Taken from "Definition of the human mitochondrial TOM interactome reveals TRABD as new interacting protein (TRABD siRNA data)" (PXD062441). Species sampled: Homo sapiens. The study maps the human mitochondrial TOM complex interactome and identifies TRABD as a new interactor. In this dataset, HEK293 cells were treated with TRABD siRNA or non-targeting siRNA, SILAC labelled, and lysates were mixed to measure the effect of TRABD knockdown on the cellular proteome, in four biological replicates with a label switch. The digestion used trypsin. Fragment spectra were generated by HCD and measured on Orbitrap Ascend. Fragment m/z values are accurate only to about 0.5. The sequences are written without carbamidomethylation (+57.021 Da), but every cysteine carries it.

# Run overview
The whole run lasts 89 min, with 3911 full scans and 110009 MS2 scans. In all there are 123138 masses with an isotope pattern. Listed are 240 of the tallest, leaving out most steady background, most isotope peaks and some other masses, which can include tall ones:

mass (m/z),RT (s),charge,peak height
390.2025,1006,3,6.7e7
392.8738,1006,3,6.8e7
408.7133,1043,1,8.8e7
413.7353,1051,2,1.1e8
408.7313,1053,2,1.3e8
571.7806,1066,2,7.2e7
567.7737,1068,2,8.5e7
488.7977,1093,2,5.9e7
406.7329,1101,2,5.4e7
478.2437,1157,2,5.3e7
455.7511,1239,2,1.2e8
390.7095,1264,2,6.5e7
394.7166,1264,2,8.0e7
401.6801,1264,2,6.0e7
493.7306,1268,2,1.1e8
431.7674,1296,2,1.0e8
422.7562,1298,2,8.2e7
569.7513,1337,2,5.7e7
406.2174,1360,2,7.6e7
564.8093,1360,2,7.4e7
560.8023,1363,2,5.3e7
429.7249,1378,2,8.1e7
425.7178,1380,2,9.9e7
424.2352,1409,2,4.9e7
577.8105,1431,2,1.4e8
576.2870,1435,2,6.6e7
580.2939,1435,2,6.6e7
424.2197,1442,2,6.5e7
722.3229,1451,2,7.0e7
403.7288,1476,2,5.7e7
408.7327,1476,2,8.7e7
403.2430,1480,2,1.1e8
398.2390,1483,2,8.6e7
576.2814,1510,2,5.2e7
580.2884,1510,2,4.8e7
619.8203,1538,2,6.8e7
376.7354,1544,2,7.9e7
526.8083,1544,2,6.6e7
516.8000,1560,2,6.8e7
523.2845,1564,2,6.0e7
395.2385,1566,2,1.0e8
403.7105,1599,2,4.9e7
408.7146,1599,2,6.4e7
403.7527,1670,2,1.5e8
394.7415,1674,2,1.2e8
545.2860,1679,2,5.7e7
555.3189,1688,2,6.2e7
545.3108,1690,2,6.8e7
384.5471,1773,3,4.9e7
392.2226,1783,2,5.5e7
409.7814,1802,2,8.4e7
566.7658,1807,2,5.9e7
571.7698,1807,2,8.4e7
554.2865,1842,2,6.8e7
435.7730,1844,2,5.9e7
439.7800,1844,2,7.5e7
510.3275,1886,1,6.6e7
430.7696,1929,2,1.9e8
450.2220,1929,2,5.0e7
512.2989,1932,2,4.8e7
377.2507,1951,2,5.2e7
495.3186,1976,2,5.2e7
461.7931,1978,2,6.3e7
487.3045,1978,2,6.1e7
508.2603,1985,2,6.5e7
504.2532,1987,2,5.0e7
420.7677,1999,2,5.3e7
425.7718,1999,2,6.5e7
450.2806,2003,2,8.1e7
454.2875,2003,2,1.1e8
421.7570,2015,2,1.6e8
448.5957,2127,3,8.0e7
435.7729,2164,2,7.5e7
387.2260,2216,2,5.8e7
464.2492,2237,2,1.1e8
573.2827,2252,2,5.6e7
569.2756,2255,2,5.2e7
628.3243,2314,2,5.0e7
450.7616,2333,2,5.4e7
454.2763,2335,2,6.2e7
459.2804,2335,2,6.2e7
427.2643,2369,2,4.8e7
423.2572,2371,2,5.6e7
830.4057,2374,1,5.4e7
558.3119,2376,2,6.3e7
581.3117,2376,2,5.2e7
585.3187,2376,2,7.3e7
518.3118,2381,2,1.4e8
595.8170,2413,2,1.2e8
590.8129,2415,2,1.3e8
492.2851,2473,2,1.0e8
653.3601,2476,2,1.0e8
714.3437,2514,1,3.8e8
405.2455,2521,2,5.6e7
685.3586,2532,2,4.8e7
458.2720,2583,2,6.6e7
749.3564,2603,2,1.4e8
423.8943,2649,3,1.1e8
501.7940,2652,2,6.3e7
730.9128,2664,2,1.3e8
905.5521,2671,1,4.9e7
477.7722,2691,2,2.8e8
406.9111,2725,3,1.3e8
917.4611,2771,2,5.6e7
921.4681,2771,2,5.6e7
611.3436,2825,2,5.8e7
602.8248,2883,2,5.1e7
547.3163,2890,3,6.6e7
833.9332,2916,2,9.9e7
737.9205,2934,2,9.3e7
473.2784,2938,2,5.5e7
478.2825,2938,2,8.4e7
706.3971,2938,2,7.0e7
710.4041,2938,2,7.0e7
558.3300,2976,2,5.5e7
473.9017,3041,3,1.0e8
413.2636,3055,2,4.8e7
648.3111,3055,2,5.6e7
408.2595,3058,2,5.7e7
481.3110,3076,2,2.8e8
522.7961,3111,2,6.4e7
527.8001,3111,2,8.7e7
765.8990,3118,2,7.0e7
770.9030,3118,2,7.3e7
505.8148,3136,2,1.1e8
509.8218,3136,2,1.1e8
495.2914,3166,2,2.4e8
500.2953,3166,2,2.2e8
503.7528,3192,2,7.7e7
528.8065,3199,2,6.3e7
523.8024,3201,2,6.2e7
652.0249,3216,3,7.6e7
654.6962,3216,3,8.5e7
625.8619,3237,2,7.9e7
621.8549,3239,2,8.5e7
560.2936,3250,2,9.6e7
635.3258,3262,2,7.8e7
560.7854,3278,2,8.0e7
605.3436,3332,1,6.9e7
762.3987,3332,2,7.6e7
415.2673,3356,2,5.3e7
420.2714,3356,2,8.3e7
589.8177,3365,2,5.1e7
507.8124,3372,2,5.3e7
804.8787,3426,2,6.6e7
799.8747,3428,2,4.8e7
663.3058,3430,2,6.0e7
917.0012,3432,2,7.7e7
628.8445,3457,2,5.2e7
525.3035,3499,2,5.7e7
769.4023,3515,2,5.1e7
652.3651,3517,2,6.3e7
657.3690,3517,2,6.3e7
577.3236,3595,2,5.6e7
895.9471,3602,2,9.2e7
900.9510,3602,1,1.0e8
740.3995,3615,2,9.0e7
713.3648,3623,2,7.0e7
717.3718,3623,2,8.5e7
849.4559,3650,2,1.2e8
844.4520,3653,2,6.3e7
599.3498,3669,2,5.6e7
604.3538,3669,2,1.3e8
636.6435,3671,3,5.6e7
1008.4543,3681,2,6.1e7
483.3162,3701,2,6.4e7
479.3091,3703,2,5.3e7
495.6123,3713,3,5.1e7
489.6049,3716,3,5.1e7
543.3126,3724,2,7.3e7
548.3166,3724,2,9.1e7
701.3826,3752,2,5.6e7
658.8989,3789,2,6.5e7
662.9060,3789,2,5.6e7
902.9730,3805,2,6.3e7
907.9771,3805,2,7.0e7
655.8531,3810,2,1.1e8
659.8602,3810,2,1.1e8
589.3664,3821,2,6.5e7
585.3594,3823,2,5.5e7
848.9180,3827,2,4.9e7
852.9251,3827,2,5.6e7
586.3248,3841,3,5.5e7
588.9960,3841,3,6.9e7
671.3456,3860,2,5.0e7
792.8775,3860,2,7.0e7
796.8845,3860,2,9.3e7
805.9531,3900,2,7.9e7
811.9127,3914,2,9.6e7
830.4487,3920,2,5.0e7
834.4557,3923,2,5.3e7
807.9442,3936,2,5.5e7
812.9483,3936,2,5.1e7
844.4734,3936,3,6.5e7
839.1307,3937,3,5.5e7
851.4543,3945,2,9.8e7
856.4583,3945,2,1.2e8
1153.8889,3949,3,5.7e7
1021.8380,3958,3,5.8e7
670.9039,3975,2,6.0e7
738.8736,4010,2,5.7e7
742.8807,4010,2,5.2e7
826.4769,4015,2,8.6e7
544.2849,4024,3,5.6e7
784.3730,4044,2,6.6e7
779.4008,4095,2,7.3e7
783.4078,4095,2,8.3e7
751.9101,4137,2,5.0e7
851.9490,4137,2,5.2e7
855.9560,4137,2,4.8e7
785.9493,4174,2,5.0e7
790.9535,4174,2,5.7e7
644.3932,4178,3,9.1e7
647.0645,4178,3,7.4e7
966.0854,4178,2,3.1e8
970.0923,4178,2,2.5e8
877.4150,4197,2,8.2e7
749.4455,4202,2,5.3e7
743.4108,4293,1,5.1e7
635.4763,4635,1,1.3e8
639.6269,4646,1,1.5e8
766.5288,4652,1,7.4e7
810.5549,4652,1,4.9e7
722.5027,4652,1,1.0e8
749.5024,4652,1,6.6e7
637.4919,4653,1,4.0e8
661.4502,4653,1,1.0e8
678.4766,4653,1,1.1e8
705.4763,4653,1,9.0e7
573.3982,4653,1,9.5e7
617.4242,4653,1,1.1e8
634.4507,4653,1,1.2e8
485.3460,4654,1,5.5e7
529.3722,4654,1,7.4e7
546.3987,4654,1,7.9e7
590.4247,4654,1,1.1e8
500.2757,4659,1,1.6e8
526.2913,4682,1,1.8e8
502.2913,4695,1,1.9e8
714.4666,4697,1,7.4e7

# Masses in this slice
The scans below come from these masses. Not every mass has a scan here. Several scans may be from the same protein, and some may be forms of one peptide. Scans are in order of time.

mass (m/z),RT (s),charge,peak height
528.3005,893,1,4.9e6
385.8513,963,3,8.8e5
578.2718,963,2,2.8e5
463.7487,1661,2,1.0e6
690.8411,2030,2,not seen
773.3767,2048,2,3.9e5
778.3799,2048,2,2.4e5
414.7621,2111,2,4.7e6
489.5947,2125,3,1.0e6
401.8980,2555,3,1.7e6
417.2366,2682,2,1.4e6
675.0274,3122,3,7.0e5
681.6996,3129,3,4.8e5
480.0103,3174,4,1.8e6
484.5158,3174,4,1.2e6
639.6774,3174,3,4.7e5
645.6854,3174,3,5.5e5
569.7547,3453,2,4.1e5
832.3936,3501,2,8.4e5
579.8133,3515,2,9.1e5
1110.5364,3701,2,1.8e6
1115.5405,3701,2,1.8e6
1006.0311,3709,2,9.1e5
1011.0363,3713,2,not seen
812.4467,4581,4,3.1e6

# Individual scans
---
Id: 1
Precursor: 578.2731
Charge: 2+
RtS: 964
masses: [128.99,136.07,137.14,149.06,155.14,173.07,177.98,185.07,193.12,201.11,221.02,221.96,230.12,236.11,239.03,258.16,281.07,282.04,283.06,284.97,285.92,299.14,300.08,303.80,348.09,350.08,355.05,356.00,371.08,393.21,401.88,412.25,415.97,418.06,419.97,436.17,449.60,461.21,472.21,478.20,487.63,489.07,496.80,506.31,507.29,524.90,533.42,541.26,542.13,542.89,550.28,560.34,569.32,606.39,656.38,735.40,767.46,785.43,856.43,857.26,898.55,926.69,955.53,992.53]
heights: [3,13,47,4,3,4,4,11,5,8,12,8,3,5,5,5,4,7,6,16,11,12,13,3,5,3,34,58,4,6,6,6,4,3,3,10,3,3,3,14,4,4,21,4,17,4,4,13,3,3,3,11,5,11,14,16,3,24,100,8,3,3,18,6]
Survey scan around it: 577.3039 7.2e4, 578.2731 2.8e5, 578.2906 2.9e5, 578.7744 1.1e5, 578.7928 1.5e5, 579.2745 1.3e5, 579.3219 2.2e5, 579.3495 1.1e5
Fragment matches: 185.07 [y1] | 299.14 [y3] | 436.17 [y4] | 507.29 [y5] | 606.39 [y6] | 303.80 [y6^2] | 735.40 [y7] | 898.55 [y8] | 955.53 [y9] | 478.20 [y9^2] | 542.89 [y10^2] | 201.11 [b2] | 258.16 [b3] | 550.28 [b5] | 173.07 [a2] | 230.12 [a3] | 393.21 [a4] | 569.32 [p-H2O^2] | 136.07 [Imm-Y]
Possible peptides:
1) AEGYEVAHGGR[Label:13C(6)15N(4)]: confident
Source protein: Serine/threonine-protein phosphatase 5 (PPP5C, P53041)

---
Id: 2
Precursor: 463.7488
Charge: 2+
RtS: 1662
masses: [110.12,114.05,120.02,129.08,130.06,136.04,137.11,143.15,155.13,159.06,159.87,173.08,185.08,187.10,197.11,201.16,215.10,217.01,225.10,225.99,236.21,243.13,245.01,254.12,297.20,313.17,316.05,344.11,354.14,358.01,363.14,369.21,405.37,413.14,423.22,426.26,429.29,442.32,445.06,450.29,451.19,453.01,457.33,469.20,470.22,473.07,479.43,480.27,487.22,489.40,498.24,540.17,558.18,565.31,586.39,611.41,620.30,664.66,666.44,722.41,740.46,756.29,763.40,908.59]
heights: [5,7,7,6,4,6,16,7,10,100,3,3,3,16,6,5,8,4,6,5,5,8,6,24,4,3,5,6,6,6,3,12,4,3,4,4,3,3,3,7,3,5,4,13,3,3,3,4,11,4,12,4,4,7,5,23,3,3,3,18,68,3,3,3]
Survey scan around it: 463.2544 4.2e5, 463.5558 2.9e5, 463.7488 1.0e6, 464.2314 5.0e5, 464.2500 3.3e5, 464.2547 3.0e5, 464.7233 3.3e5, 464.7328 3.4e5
Fragment matches: 155.13 [y1] | 254.12 [y2] | 369.21 [y3] | 498.24 [y4] | 611.41 [y5] | 740.46 [y6] | 187.10 [b2] | 429.29 [b4] | 558.18 [b5] | 137.11 [y1-H2O] | 236.21 [y2-H2O] | 480.27 [y4-H2O] | 722.41 [y6-H2O] | 540.17 [b5-H2O] | 159.06 [a2]
Possible peptides:
1) SVELEDVK[Label:13C(6)15N(2)]: confident
Source protein: AP-1 complex subunit mu-1 (AP1M1, Q9BXS5) (or a close relative)

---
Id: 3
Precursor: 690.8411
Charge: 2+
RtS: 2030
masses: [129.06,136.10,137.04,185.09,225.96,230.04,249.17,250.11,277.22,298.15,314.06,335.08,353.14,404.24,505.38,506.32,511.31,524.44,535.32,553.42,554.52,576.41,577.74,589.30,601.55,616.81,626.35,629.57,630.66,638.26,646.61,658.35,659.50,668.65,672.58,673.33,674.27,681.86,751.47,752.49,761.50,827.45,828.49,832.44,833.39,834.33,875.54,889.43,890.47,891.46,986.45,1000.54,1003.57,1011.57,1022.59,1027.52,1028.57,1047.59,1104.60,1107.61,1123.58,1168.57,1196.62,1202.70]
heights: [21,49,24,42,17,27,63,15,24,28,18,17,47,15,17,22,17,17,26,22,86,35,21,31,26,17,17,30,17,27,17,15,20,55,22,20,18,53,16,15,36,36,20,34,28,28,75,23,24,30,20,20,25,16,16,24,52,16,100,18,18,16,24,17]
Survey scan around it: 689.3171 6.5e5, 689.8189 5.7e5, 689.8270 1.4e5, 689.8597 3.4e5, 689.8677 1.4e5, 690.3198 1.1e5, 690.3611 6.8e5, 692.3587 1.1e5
Fragment matches: 185.09 [y1] | 298.15 [y2] | 589.30 [y4] | 353.14 [y5^2] | 761.50 [y6] | 875.54 [y7] | 1003.57 [y8] | 1104.60 [y9] | 277.22 [b2] | 506.32 [b4] | 1196.62 [b10] | 986.45 [y8-NH3] | 659.50 [b6-H2O] | 249.17 [a2] | 681.86 [p-H2O^2]
Possible peptides:
1) YITQNGDYQLR[Label:13C(6)15N(4)]: confident
Source protein: AP-1 complex subunit mu-1 (AP1M1, Q9BXS5)

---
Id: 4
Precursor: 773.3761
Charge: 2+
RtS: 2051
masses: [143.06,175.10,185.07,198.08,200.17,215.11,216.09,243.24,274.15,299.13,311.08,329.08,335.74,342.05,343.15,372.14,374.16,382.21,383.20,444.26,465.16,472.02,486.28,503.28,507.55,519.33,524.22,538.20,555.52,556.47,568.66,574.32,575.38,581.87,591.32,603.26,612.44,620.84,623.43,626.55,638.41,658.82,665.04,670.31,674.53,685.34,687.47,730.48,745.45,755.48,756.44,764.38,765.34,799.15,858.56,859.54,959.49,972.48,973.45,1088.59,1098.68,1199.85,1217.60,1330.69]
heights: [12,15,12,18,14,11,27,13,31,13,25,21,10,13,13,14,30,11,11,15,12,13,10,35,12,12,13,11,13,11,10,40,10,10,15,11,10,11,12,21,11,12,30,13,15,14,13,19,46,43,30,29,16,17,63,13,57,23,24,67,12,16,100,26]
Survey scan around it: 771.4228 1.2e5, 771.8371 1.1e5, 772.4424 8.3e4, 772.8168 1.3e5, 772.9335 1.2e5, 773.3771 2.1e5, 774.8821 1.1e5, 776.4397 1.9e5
Fragment matches: 175.10 [y1] | 374.16 [y3] | 503.28 [y4] | 574.32 [y5] | 687.47 [y6] | 858.56 [y8] | 959.49 [y9] | 1088.59 [y10] | 1217.60 [y11] | 1330.69 [y12] | 216.09 [b2] | 329.08 [b3] | 745.45 [b7] | 972.48 [b9] | 486.28 [y4-NH3] | 198.08 [b2-H2O] | 670.31 [b6-H2O] | 764.38 [p-H2O^2] | 575.38 [y5 iso1] | 859.54 [y8 iso1]
Possible peptides:
1) NTIEETGNLAEQAR: confident
Source protein: Laminin subunit gamma-1 (LAMC1, P11047)

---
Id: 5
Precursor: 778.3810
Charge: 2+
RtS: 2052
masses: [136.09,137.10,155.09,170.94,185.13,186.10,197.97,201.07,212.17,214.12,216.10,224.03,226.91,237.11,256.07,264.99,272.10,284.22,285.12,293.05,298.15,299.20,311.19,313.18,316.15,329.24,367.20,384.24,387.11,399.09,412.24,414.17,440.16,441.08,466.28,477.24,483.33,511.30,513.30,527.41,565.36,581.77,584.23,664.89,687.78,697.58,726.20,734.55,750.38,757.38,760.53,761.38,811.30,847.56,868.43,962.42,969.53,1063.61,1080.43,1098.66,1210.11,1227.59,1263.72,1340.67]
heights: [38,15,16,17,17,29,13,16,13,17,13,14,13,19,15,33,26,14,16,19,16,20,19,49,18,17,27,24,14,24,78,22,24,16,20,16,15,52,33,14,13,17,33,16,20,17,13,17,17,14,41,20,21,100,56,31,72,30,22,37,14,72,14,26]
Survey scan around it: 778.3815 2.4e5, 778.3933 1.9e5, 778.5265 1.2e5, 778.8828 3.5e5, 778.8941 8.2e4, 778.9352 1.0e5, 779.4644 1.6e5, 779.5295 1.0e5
Compared with scan 4, the neutral mass is about 10.01 Da heavier. The peaks in common include scan 4's b2 and b3. Moved by the same mass: scan 4's y1 to 185.13, y3 to 384.24, y4 to 513.30, y5 to 584.23, y8 to 868.43.
Fragment matches: 185.13 [y1] | 256.07 [y2] | 384.24 [y3] | 513.30 [y4] | 584.23 [y5] | 811.30 [y7] | 868.43 [y8] | 969.53 [y9] | 1098.66 [y10] | 1227.59 [y11] | 1340.67 [y12] | 216.10 [b2] | 329.24 [b3] | 367.20 [y3-NH3] | 311.19 [b3-H2O] | 440.16 [b4-H2O]
Possible peptides:
1) NTIEETGNLAEQAR[Label:13C(6)15N(4)]: confident
Source protein: Laminin subunit gamma-1 (LAMC1, P11047)

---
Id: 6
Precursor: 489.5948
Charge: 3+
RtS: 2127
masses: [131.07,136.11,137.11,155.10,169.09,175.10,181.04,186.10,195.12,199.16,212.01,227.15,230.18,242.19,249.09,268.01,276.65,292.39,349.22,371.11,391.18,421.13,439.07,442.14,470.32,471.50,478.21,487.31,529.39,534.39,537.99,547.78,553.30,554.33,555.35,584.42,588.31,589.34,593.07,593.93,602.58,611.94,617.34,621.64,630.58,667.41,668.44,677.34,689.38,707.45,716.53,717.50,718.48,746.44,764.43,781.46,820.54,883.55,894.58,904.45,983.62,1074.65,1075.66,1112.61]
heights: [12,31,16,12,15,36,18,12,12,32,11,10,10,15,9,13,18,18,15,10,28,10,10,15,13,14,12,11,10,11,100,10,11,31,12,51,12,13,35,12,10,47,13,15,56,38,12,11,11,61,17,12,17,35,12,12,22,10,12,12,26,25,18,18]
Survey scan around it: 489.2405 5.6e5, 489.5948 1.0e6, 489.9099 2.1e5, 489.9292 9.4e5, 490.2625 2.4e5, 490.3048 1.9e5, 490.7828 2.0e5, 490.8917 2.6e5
Fragment matches: 155.10 [y1] | 292.39 [y2] | 349.22 [y3] | 175.10 [y3^2] | 478.21 [y4] | 707.45 [y6] | 820.54 [y7] | 983.62 [y8] | 1112.61 [y9] | 677.34 [y11^2] | 589.34 [y5-NH3] | 611.94 [y10-H2O^2] | 199.16 [a2] | 588.31 [b10^2 or y5-H2O] | 136.11 [Imm-Y]
Possible peptides:
1) ILQEYITQEGHK[Label:13C(6)15N(2)]: confident
Source protein: AP-1 complex subunit mu-1 (AP1M1, Q9BXS5)

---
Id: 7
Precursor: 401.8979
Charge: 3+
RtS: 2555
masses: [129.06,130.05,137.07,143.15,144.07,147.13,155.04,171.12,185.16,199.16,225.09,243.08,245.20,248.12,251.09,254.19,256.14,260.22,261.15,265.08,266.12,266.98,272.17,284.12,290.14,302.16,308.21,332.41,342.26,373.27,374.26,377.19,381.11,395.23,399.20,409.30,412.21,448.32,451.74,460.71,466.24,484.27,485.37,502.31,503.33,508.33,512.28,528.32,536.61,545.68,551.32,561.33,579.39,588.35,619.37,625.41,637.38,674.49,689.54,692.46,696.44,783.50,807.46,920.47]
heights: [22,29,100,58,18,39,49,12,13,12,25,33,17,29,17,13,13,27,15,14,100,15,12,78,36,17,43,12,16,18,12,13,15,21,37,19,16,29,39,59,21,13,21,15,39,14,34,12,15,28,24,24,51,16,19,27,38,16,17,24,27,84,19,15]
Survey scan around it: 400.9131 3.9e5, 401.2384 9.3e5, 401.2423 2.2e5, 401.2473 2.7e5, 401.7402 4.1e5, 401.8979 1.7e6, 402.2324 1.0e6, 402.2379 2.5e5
Fragment matches: 155.04 [y1] | 284.12 [y2] | 399.20 [y3] | 512.28 [y4] | 625.41 [y5] | 696.44 [y6] | 783.50 [y7] | 171.12 [b2] | 508.33 [b5] | 579.39 [b6] | 290.14 [b6^2] | 692.46 [b7] | 137.07 [y1-H2O] | 561.33 [b6-H2O] | 143.15 [a2] | 266.12 [y2-H2O or b3-H2O] | 451.74 [b9-H2O^2 or y8-H2O^2] | 460.71 [y8^2 or b9^2] | 920.47 [y8 or b9]
Possible peptides:
1) LGIHSALLDEK[Label:13C(6)15N(2)]: confident
Source protein: Glutaredoxin-related protein 5, mitochondrial (GLRX5, Q86SX6)

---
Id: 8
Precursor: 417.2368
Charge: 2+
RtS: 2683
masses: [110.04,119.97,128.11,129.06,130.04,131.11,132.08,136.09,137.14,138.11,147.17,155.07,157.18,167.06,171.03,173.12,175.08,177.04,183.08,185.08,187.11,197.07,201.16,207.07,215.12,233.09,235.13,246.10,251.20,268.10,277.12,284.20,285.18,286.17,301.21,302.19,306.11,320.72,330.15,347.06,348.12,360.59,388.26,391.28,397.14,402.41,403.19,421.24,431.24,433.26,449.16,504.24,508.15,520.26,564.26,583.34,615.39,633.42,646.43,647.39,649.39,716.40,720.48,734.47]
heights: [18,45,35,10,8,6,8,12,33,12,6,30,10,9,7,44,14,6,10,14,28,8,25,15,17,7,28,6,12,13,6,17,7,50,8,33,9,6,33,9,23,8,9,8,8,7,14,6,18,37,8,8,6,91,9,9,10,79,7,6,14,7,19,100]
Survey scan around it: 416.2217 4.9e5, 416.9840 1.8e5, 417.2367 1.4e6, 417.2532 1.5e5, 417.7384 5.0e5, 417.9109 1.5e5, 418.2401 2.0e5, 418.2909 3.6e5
Fragment matches: 155.07 [y1] | 286.17 [y2] | 433.26 [y3] | 520.26 [y4] | 633.42 [y5] | 734.47 [y6] | 201.16 [b2] | 137.14 [y1-H2O] | 268.10 [y2-H2O] | 615.39 [y5-H2O] | 716.40 [y6-H2O] | 183.08 [b2-H2O] | 173.12 [a2] | 119.97 [Imm-F]
Possible peptides:
1) VTISFMK[Label:13C(6)15N(2)]: confident
Source protein: Serine/threonine-protein phosphatase 5 (PPP5C, P53041)

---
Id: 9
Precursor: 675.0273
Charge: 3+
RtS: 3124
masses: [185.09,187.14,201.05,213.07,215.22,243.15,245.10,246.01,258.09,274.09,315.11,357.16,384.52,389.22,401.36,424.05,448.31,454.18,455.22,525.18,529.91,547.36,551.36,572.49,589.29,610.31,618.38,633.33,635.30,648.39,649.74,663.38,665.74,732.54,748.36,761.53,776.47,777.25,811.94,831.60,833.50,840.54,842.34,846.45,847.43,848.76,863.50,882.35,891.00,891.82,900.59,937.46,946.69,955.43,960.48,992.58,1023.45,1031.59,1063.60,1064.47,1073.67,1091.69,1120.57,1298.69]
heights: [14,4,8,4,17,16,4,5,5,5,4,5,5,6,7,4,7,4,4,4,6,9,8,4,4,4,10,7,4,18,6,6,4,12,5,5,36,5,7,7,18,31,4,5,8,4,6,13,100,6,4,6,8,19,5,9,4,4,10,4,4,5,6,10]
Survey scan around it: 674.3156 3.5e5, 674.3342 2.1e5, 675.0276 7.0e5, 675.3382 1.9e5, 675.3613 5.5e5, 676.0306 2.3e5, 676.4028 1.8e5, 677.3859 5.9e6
Fragment matches: 448.31 [y3] | 547.36 [y4] | 618.38 [y5] | 732.54 [y6] | 833.50 [y7] | 1298.69 [y12] | 776.47 [y14^2] | 811.94 [y15^2] | 840.54 [y16^2] | 891.00 [y17^2] | 955.43 [y18^2] | 243.15 [b2] | 401.36 [b4] | 1091.69 [b11] | 946.69 [y18-H2O^2] | 551.36 [b6-H2O] | 1073.67 [b11-H2O] | 215.22 [a2] | 882.35 [y17-H2O^2 or y17-NH3^2]
Possible peptides:
1) LETGAPRPPATVTNAVSWR: confident
Source protein: AP-1 complex subunit mu-1 (AP1M1, Q9BXS5)

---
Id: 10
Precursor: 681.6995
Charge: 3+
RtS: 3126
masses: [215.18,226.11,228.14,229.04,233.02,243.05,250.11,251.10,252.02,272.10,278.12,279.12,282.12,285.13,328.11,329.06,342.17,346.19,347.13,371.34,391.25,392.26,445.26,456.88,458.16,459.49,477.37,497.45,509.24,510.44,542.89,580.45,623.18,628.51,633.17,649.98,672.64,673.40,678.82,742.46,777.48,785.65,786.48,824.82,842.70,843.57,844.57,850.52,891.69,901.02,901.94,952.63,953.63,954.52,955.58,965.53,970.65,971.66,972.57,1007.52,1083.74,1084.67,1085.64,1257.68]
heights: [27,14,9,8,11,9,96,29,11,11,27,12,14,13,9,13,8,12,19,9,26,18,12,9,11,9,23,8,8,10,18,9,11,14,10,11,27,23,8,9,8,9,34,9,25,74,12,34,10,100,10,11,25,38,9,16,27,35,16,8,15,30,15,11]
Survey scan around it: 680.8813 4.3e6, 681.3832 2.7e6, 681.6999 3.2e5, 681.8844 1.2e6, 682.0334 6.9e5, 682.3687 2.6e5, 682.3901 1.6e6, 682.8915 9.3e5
Compared with scan 9, the neutral mass is about 20.02 Da heavier. Recurring here: that scan's b2. Moved by the same mass, divided by the ion's charge: that scan's y14^2 to 786.48, y16^2 to 850.52, y17^2 to 901.02, y18^2 to 965.53.
Fragment matches: 371.34 [y2] | 458.16 [y3] | 628.51 [y5] | 742.46 [y6] | 843.57 [y7] | 786.48 [y14^2] | 850.52 [y16^2] | 901.02 [y17^2] | 965.53 [y18^2] | 243.05 [b2] | 215.18 [a2] | 844.57 [y7 iso1]
Possible peptides:
1) LETGAPR[Label:13C(6)15N(4)]PPATVTNAVSWR[Label:13C(6)15N(4)]: confident
Source protein: AP-1 complex subunit mu-1 (AP1M1, Q9BXS5)

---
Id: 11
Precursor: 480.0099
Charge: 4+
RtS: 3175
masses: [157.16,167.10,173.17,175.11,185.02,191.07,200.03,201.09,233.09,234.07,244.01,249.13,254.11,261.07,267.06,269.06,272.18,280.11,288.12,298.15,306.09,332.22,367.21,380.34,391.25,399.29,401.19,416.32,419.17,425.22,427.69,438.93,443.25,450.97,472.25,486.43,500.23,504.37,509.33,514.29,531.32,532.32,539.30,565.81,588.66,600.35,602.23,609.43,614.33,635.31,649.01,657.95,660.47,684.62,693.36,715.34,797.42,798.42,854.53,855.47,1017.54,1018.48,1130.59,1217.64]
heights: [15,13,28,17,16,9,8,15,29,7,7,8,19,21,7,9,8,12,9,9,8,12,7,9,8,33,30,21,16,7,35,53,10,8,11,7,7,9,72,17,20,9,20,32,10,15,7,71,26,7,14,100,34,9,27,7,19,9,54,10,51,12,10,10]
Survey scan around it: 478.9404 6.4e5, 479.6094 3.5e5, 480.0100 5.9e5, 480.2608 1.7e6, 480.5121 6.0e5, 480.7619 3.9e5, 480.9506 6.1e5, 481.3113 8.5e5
Fragment matches: 175.11 [y1] | 416.32 [y3] | 531.32 [y4] | 660.47 [y5] | 797.42 [y6] | 854.53 [y7] | 427.69 [y7^2] | 1017.54 [y8] | 509.33 [y8^2] | 1130.59 [y9] | 565.81 [y9^2] | 1217.64 [y10] | 609.43 [y10^2] | 657.95 [y11^2] | 438.93 [y11^3] | 693.36 [y12^2] | 602.23 [y16^3] | 261.07 [b2] | 332.22 [b3] | 419.17 [b4] | 450.97 [b9^2] | 157.16 [y1-H2O] | 600.35 [y10-H2O^2] | 649.01 [y11-H2O^2] | 401.19 [b4-H2O] | 233.09 [a2] | 391.25 [a4] | 399.29 [y6^2 or y3-NH3] | 514.29 [b5-H2O or y4-NH3] | 798.42 [y6 iso1] | 855.47 [y7 iso1] | 1018.48 [y8 iso1]
Possible peptides:
1) IFASIAPSIYGHEDIKR: confident
Source protein: DNA replication licensing factor MCM2 (MCM2, P49736)

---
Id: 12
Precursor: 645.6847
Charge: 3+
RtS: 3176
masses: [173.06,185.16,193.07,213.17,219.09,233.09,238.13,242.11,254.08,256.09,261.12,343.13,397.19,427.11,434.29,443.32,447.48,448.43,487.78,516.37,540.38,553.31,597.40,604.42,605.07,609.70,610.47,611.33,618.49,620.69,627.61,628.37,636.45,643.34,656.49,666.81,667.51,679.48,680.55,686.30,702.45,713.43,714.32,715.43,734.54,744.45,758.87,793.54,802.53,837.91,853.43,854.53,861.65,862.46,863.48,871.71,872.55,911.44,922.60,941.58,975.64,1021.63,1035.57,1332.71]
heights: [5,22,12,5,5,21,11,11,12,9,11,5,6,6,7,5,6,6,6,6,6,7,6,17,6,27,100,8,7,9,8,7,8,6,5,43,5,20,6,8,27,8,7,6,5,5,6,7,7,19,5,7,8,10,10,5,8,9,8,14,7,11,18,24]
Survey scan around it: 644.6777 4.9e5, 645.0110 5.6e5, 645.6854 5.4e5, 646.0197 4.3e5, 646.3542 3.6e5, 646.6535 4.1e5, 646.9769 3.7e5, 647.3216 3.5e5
Relative to scan 11, the neutral mass is about 18.02 Da heavier. Recurring here: scan 11's b2. Shifted by that mass, divided by the ion's charge: that scan's y3 to 434.29, y7 to 872.55, y8 to 1035.57, y10^2 to 618.49, y11^2 to 666.81.
Fragment matches: 185.16 [y1] | 434.29 [y3] | 872.55 [y7] | 1035.57 [y8] | 618.49 [y10^2] | 1332.71 [y11] | 666.81 [y11^2] | 702.45 [y12^2] | 758.87 [y13^2] | 802.53 [y14^2] | 837.91 [y15^2] | 911.44 [y16^2] | 261.12 [b2] | 854.53 [y7-H2O] | 793.54 [y14-H2O^2] | 620.69 [b12-H2O^2] | 233.09 [a2]
Possible peptides:
1) IFASIAPSIYGHEDIK[Label:13C(6)15N(2)]R[Label:13C(6)15N(4)]: confident
Source protein: DNA replication licensing factor MCM2 (MCM2, P49736)

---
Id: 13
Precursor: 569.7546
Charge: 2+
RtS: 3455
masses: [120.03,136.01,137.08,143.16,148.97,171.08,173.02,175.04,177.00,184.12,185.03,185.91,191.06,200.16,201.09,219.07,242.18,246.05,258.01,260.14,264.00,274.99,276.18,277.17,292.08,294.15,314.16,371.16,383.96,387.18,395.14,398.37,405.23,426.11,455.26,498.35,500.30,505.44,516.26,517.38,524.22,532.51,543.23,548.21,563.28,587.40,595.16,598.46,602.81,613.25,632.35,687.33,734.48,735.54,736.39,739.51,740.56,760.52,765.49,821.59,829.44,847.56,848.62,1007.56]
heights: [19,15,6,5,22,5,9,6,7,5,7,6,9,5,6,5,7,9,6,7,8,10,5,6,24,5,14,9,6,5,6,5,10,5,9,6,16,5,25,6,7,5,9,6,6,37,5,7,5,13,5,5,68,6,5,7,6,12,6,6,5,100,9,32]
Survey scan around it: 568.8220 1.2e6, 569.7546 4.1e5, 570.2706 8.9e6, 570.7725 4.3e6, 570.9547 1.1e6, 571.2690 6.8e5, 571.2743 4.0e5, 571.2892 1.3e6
Fragment matches: 185.03 [y1] | 371.16 [y2] | 500.30 [y3] | 613.25 [y4] | 760.52 [y5] | 847.56 [y6] | 1007.56 [y7] | 292.08 [b2] | 829.44 [y6-H2O] | 264.00 [a2] | 120.03 [Imm-F] | 848.62 [y6 iso1]
Possible peptides:
1) MCSFLEWR[Label:13C(6)15N(4)]: confident
Source protein: AP-1 complex subunit sigma-2 (AP1S2, P56377) (or a close relative)

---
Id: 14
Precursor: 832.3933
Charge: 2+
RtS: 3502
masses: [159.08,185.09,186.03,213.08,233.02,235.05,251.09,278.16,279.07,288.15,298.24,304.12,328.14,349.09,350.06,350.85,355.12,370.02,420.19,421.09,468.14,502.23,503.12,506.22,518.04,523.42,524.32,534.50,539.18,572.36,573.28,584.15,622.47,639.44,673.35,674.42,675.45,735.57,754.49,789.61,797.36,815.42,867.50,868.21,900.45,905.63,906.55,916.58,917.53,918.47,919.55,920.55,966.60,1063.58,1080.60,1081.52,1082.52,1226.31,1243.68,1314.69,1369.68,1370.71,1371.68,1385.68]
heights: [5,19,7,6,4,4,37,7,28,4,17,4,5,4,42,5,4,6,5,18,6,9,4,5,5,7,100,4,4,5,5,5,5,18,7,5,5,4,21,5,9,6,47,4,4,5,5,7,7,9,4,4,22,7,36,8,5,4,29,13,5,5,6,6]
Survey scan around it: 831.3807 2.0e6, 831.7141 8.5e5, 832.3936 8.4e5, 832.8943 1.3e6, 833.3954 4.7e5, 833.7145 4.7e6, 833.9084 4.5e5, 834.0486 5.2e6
Fragment matches: 185.09 [y1] | 298.24 [y2] | 524.32 [y4] | 639.44 [y5] | 754.49 [y6] | 867.50 [y7] | 966.60 [y8] | 1080.60 [y9] | 1243.68 [y10] | 1314.69 [y11] | 1385.68 [y12] | 279.07 [b2] | 350.06 [b3] | 421.09 [b4] | 584.15 [b5] | 797.36 [b7] | 506.22 [y4-H2O] | 1063.58 [y9-NH3] | 251.09 [a2] | 1081.52 [y9 iso1]
Possible peptides:
1) DYAAYNVLDDPELR[Label:13C(6)15N(4)]: confident
Source protein: Glutaredoxin-related protein 5, mitochondrial (GLRX5, Q86SX6)

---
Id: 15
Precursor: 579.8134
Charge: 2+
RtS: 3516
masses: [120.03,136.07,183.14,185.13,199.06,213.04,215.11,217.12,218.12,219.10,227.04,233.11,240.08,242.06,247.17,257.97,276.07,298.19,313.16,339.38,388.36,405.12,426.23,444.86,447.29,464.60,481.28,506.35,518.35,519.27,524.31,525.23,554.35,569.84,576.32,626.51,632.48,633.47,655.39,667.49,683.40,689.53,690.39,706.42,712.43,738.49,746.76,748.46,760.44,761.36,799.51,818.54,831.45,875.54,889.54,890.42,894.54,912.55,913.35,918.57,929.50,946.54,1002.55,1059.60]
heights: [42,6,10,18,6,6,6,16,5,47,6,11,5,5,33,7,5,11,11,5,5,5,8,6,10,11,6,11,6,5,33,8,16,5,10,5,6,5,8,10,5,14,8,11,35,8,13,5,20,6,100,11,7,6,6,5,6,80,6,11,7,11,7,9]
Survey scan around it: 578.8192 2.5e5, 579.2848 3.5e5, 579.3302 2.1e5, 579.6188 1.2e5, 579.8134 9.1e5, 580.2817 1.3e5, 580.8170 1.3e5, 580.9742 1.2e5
Fragment matches: 185.13 [y1] | 298.19 [y2] | 524.31 [y4] | 655.39 [y5] | 712.43 [y6] | 799.51 [y7] | 912.55 [y8] | 1059.60 [y9] | 247.17 [b2] | 447.29 [b4] | 506.35 [y4-H2O] | 894.54 [y8-H2O] | 219.10 [a2] | 946.54 [a9] | 120.03 [Imm-F] | 525.23 [y4 iso1]
Possible peptides:
1) VFLSGMPELR[Label:13C(6)15N(4)]: confident
Source protein: AP-1 complex subunit mu-1 (AP1M1, Q9BXS5) (or a close relative)

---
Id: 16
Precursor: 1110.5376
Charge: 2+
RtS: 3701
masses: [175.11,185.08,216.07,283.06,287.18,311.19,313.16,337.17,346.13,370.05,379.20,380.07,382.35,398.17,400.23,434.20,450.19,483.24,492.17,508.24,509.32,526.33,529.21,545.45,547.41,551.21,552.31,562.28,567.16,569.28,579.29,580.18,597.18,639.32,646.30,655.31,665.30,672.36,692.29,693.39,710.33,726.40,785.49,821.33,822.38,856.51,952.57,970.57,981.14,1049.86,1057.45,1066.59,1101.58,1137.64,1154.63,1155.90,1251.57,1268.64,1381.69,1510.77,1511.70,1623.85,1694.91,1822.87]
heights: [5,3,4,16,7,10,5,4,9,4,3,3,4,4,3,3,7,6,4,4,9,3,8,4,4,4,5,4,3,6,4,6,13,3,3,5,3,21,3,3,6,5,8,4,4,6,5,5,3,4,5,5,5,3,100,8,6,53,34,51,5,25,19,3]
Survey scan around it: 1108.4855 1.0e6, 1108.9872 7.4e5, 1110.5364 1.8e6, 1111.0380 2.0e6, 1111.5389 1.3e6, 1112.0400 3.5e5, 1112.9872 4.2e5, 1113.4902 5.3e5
Fragment matches: 175.11 [y1] | 346.13 [y3] | 509.32 [y4] | 672.36 [y5] | 785.49 [y6] | 856.51 [y7] | 970.57 [y8] | 1057.45 [y9] | 529.21 [y9^2] | 1154.63 [y10] | 1268.64 [y11] | 1381.69 [y12] | 1510.77 [y13] | 1623.85 [y14] | 1694.91 [y15] | 1822.87 [y16] | 311.19 [b2] | 398.17 [b3] | 526.33 [b4] | 597.18 [b5] | 710.33 [b6] | 952.57 [b8] | 1066.59 [b9] | 492.17 [y4-NH3] | 655.31 [y5-NH3] | 1137.64 [y10-NH3] | 1251.57 [y11-NH3] | 508.24 [b4-H2O] | 579.29 [b5-H2O] | 580.18 [b5-NH3] | 692.29 [b6-H2O] | 821.33 [b7-H2O] | 283.06 [a2] | 569.28 [a5] | 1101.58 [p-H2O^2] | 1511.70 [y13 iso1]
Possible peptides:
1) FYSQAIELNPSNAIYYGNR: confident
Source protein: Serine/threonine-protein phosphatase 5 (PPP5C, P53041)

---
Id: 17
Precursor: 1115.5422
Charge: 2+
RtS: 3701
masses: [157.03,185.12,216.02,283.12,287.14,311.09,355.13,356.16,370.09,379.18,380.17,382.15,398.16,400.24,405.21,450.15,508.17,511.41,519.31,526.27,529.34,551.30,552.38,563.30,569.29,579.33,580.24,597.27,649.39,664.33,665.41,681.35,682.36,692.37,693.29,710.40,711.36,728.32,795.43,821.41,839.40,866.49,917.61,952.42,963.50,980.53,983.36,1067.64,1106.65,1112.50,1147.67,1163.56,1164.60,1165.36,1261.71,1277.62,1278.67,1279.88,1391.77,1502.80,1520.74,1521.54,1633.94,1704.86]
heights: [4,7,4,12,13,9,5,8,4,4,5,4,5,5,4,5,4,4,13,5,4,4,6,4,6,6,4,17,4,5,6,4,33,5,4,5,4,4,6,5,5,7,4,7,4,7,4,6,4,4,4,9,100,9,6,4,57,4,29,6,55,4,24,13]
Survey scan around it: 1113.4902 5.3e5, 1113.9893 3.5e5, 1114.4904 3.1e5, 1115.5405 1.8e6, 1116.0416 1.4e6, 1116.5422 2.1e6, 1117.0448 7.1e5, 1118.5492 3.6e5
Relative to scan 16, this peptide measures about 10.01 Da heavier. Shared peaks include scan 16's b2, b3, b4, b5, b6 and b8. Shifted by that mass: scan 16's y1 to 185.12, y3 to 356.16, y4 to 519.31, y5 to 682.36, y6 to 795.43.
Fragment matches: 185.12 [y1] | 356.16 [y3] | 519.31 [y4] | 682.36 [y5] | 795.43 [y6] | 866.49 [y7] | 980.53 [y8] | 1067.64 [y9] | 1164.60 [y10] | 1278.67 [y11] | 1391.77 [y12] | 1520.74 [y13] | 1633.94 [y14] | 1704.86 [y15] | 311.09 [b2] | 398.16 [b3] | 526.27 [b4] | 597.27 [b5] | 710.40 [b6] | 839.40 [b7] | 952.42 [b8] | 1163.56 [b10] | 664.33 [y5-H2O] | 665.41 [y5-NH3] | 963.50 [y8-NH3] | 1147.67 [y10-NH3] | 1261.71 [y11-NH3] | 1502.80 [y13-H2O] | 380.17 [b3-H2O] | 508.17 [b4-H2O] | 579.33 [b5-H2O] | 692.37 [b6-H2O] | 821.41 [b7-H2O] | 283.12 [a2] | 569.29 [a5] | 1106.65 [p-H2O^2] | 1521.54 [y13 iso1]
Possible peptides:
1) FYSQAIELNPSNAIYYGNR[Label:13C(6)15N(4)]: confident
Source protein: Serine/threonine-protein phosphatase 5 (PPP5C, P53041)

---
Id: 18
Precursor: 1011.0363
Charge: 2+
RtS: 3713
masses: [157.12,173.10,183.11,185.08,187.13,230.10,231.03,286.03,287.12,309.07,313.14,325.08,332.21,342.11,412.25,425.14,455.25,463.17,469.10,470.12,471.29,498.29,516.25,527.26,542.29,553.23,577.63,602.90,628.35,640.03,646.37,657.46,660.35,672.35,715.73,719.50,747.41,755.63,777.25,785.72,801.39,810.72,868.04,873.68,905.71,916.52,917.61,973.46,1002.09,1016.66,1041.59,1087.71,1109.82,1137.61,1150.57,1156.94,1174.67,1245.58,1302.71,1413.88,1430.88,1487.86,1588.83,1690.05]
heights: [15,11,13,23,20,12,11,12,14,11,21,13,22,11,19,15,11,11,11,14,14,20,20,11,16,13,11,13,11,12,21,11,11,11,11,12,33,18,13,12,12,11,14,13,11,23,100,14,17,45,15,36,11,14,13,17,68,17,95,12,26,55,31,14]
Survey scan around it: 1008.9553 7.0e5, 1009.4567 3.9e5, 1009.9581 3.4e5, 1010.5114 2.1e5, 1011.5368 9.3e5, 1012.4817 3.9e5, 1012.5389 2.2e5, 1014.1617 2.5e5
Fragment matches: 313.14 [y2] | 412.25 [y3] | 646.37 [y5] | 747.41 [y6] | 917.61 [y8] | 1016.66 [y9] | 1087.71 [y10] | 1174.67 [y11] | 1245.58 [y12] | 1302.71 [y13] | 1430.88 [y14] | 1487.86 [y15] | 1588.83 [y16] | 1690.05 [y17] | 332.21 [b3] | 719.50 [b7] | 628.35 [y5-H2O] | 516.25 [b5-H2O] | 916.52 [b10-H2O] | 157.12 [a2] | 185.08 [y1 or b2] | 1002.09 [p-H2O^2]
Possible peptides:
1) AIFTTGQGASAVGLTAYVQR[Label:13C(6)15N(4)]: confident
Source protein: DNA replication licensing factor MCM2 (MCM2, P49736)

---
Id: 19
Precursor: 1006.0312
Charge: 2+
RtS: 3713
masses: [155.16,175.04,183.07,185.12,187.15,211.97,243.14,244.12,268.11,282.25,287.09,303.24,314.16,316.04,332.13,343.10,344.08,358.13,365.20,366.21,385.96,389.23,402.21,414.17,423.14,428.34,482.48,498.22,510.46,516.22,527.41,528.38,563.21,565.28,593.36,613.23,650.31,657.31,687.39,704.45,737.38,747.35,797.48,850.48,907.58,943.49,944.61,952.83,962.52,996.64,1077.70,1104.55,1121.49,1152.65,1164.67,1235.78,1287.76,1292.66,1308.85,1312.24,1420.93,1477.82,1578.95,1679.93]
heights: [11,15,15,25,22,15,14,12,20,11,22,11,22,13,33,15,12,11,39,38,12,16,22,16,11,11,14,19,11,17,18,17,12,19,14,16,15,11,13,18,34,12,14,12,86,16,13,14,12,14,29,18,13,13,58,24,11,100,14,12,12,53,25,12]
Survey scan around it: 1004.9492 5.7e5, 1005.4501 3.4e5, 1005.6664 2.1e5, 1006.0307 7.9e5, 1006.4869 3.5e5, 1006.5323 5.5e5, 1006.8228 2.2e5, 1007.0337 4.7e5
Relative to scan 18, the neutral mass is about 10.01 Da lighter. Shared peaks include scan 18's b3. Shifted by that mass: scan 18's y2 to 303.24, y3 to 402.21, y6 to 737.38, y8 to 907.58, y10 to 1077.70.
Fragment matches: 175.04 [y1] | 303.24 [y2] | 402.21 [y3] | 565.28 [y4] | 737.38 [y6] | 850.48 [y7] | 907.58 [y8] | 1077.70 [y10] | 1164.67 [y11] | 1235.78 [y12] | 1292.66 [y13] | 1477.82 [y15] | 1578.95 [y16] | 1679.93 [y17] | 185.12 [b2] | 332.13 [b3] | 1104.55 [b12] | 314.16 [b3-H2O] | 516.22 [b5-H2O] | 563.21 [a6]
Possible peptides:
1) AIFTTGQGASAVGLTAYVQR: confident
Source protein: DNA replication licensing factor MCM2 (MCM2, P49736)

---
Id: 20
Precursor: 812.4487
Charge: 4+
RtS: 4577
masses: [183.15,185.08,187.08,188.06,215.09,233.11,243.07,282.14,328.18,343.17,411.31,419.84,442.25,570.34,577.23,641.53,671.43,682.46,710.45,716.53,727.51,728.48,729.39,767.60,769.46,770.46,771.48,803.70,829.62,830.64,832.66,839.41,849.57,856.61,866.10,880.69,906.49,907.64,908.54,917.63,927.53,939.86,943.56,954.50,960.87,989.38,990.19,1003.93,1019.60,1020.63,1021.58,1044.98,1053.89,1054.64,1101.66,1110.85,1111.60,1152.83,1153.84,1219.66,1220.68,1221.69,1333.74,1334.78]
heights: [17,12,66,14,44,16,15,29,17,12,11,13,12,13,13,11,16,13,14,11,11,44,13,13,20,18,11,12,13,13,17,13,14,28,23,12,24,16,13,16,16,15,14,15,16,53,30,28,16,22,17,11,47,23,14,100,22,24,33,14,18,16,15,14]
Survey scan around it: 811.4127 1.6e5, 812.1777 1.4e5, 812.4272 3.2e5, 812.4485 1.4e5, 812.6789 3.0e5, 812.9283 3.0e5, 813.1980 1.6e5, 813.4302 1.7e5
Fragment matches: 185.08 [y1] | 442.25 [y3] | 570.34 [y5] | 954.50 [y9] | 1053.89 [y21^2] | 927.53 [b9] | 727.51 [b14^2] | 832.66 [b16^2]
Possible peptides:
1) VR[Label:13C(6)15N(4)]SSTSPTTNVLLSPLSVATALSALSLGAEQR[Label:13C(6)15N(4)]: leaning
Source protein: Pigment epithelium-derived factor (SERPINF1, P36955), if the peptide is right

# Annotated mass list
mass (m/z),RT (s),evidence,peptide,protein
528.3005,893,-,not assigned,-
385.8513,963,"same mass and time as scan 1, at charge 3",AEGYEVAHGGR[Label:13C(6)15N(4)],PPP5C
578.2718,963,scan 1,AEGYEVAHGGR[Label:13C(6)15N(4)],PPP5C
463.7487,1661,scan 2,SVELEDVK[Label:13C(6)15N(2)],AP1M1 (or a close relative)
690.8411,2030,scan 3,YITQNGDYQLR[Label:13C(6)15N(4)],AP1M1
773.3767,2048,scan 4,NTIEETGNLAEQAR,LAMC1
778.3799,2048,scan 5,NTIEETGNLAEQAR[Label:13C(6)15N(4)],LAMC1
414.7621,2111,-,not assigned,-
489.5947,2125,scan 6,ILQEYITQEGHK[Label:13C(6)15N(2)],AP1M1
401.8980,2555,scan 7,LGIHSALLDEK[Label:13C(6)15N(2)],GLRX5
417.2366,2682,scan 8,VTISFMK[Label:13C(6)15N(2)],PPP5C
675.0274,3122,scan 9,LETGAPRPPATVTNAVSWR,AP1M1
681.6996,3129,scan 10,LETGAPR[Label:13C(6)15N(4)]PPATVTNAVSWR[Label:13C(6)15N(4)],AP1M1
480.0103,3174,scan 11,IFASIAPSIYGHEDIKR,MCM2
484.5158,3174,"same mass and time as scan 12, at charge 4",IFASIAPSIYGHEDIK[Label:13C(6)15N(2)]R[Label:13C(6)15N(4)],MCM2
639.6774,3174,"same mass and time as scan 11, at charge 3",IFASIAPSIYGHEDIKR,MCM2
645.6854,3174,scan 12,IFASIAPSIYGHEDIK[Label:13C(6)15N(2)]R[Label:13C(6)15N(4)],MCM2
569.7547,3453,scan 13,MCSFLEWR[Label:13C(6)15N(4)],AP1S2 (or a close relative)
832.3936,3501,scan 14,DYAAYNVLDDPELR[Label:13C(6)15N(4)],GLRX5
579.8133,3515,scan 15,VFLSGMPELR[Label:13C(6)15N(4)],AP1M1 (or a close relative)
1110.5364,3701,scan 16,FYSQAIELNPSNAIYYGNR,PPP5C
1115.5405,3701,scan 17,FYSQAIELNPSNAIYYGNR[Label:13C(6)15N(4)],PPP5C
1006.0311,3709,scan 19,AIFTTGQGASAVGLTAYVQR,MCM2
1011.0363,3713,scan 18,AIFTTGQGASAVGLTAYVQR[Label:13C(6)15N(4)],MCM2
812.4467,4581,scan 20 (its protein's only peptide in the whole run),VR[Label:13C(6)15N(4)]SSTSPTTNVLLSPLSVATALSALSLGAEQR[Label:13C(6)15N(4)] (uncertain),"SERPINF1, if the peptide is right (rests on one peptide)"

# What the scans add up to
- Scans 1, 8, 16 and 17: 3 peptides of Serine/threonine-protein phosphatase 5 (PPP5C, P53041). These scans cover residues 50-68, 186-192 and 431-441 of its 499 residues.
- Scans 2, 3, 6, 9, 10 and 15: 5 peptides of AP-1 complex subunit mu-1 (AP1M1, Q9BXS5). These scans cover residues 130-160, 202-211, 230-237 and 411-421 of its 423 residues. 2 of the peptides could also come from a close relative.
- Scans 7 and 14: 2 peptides of Glutaredoxin-related protein 5, mitochondrial (GLRX5, Q86SX6). These scans cover residues 84-97 and 141-151 of its 157 residues.
- Scans 11, 12, 18 and 19: 2 peptides of DNA replication licensing factor MCM2 (MCM2, P49736). These scans cover residues 477-493 and 543-562 of its 904 residues.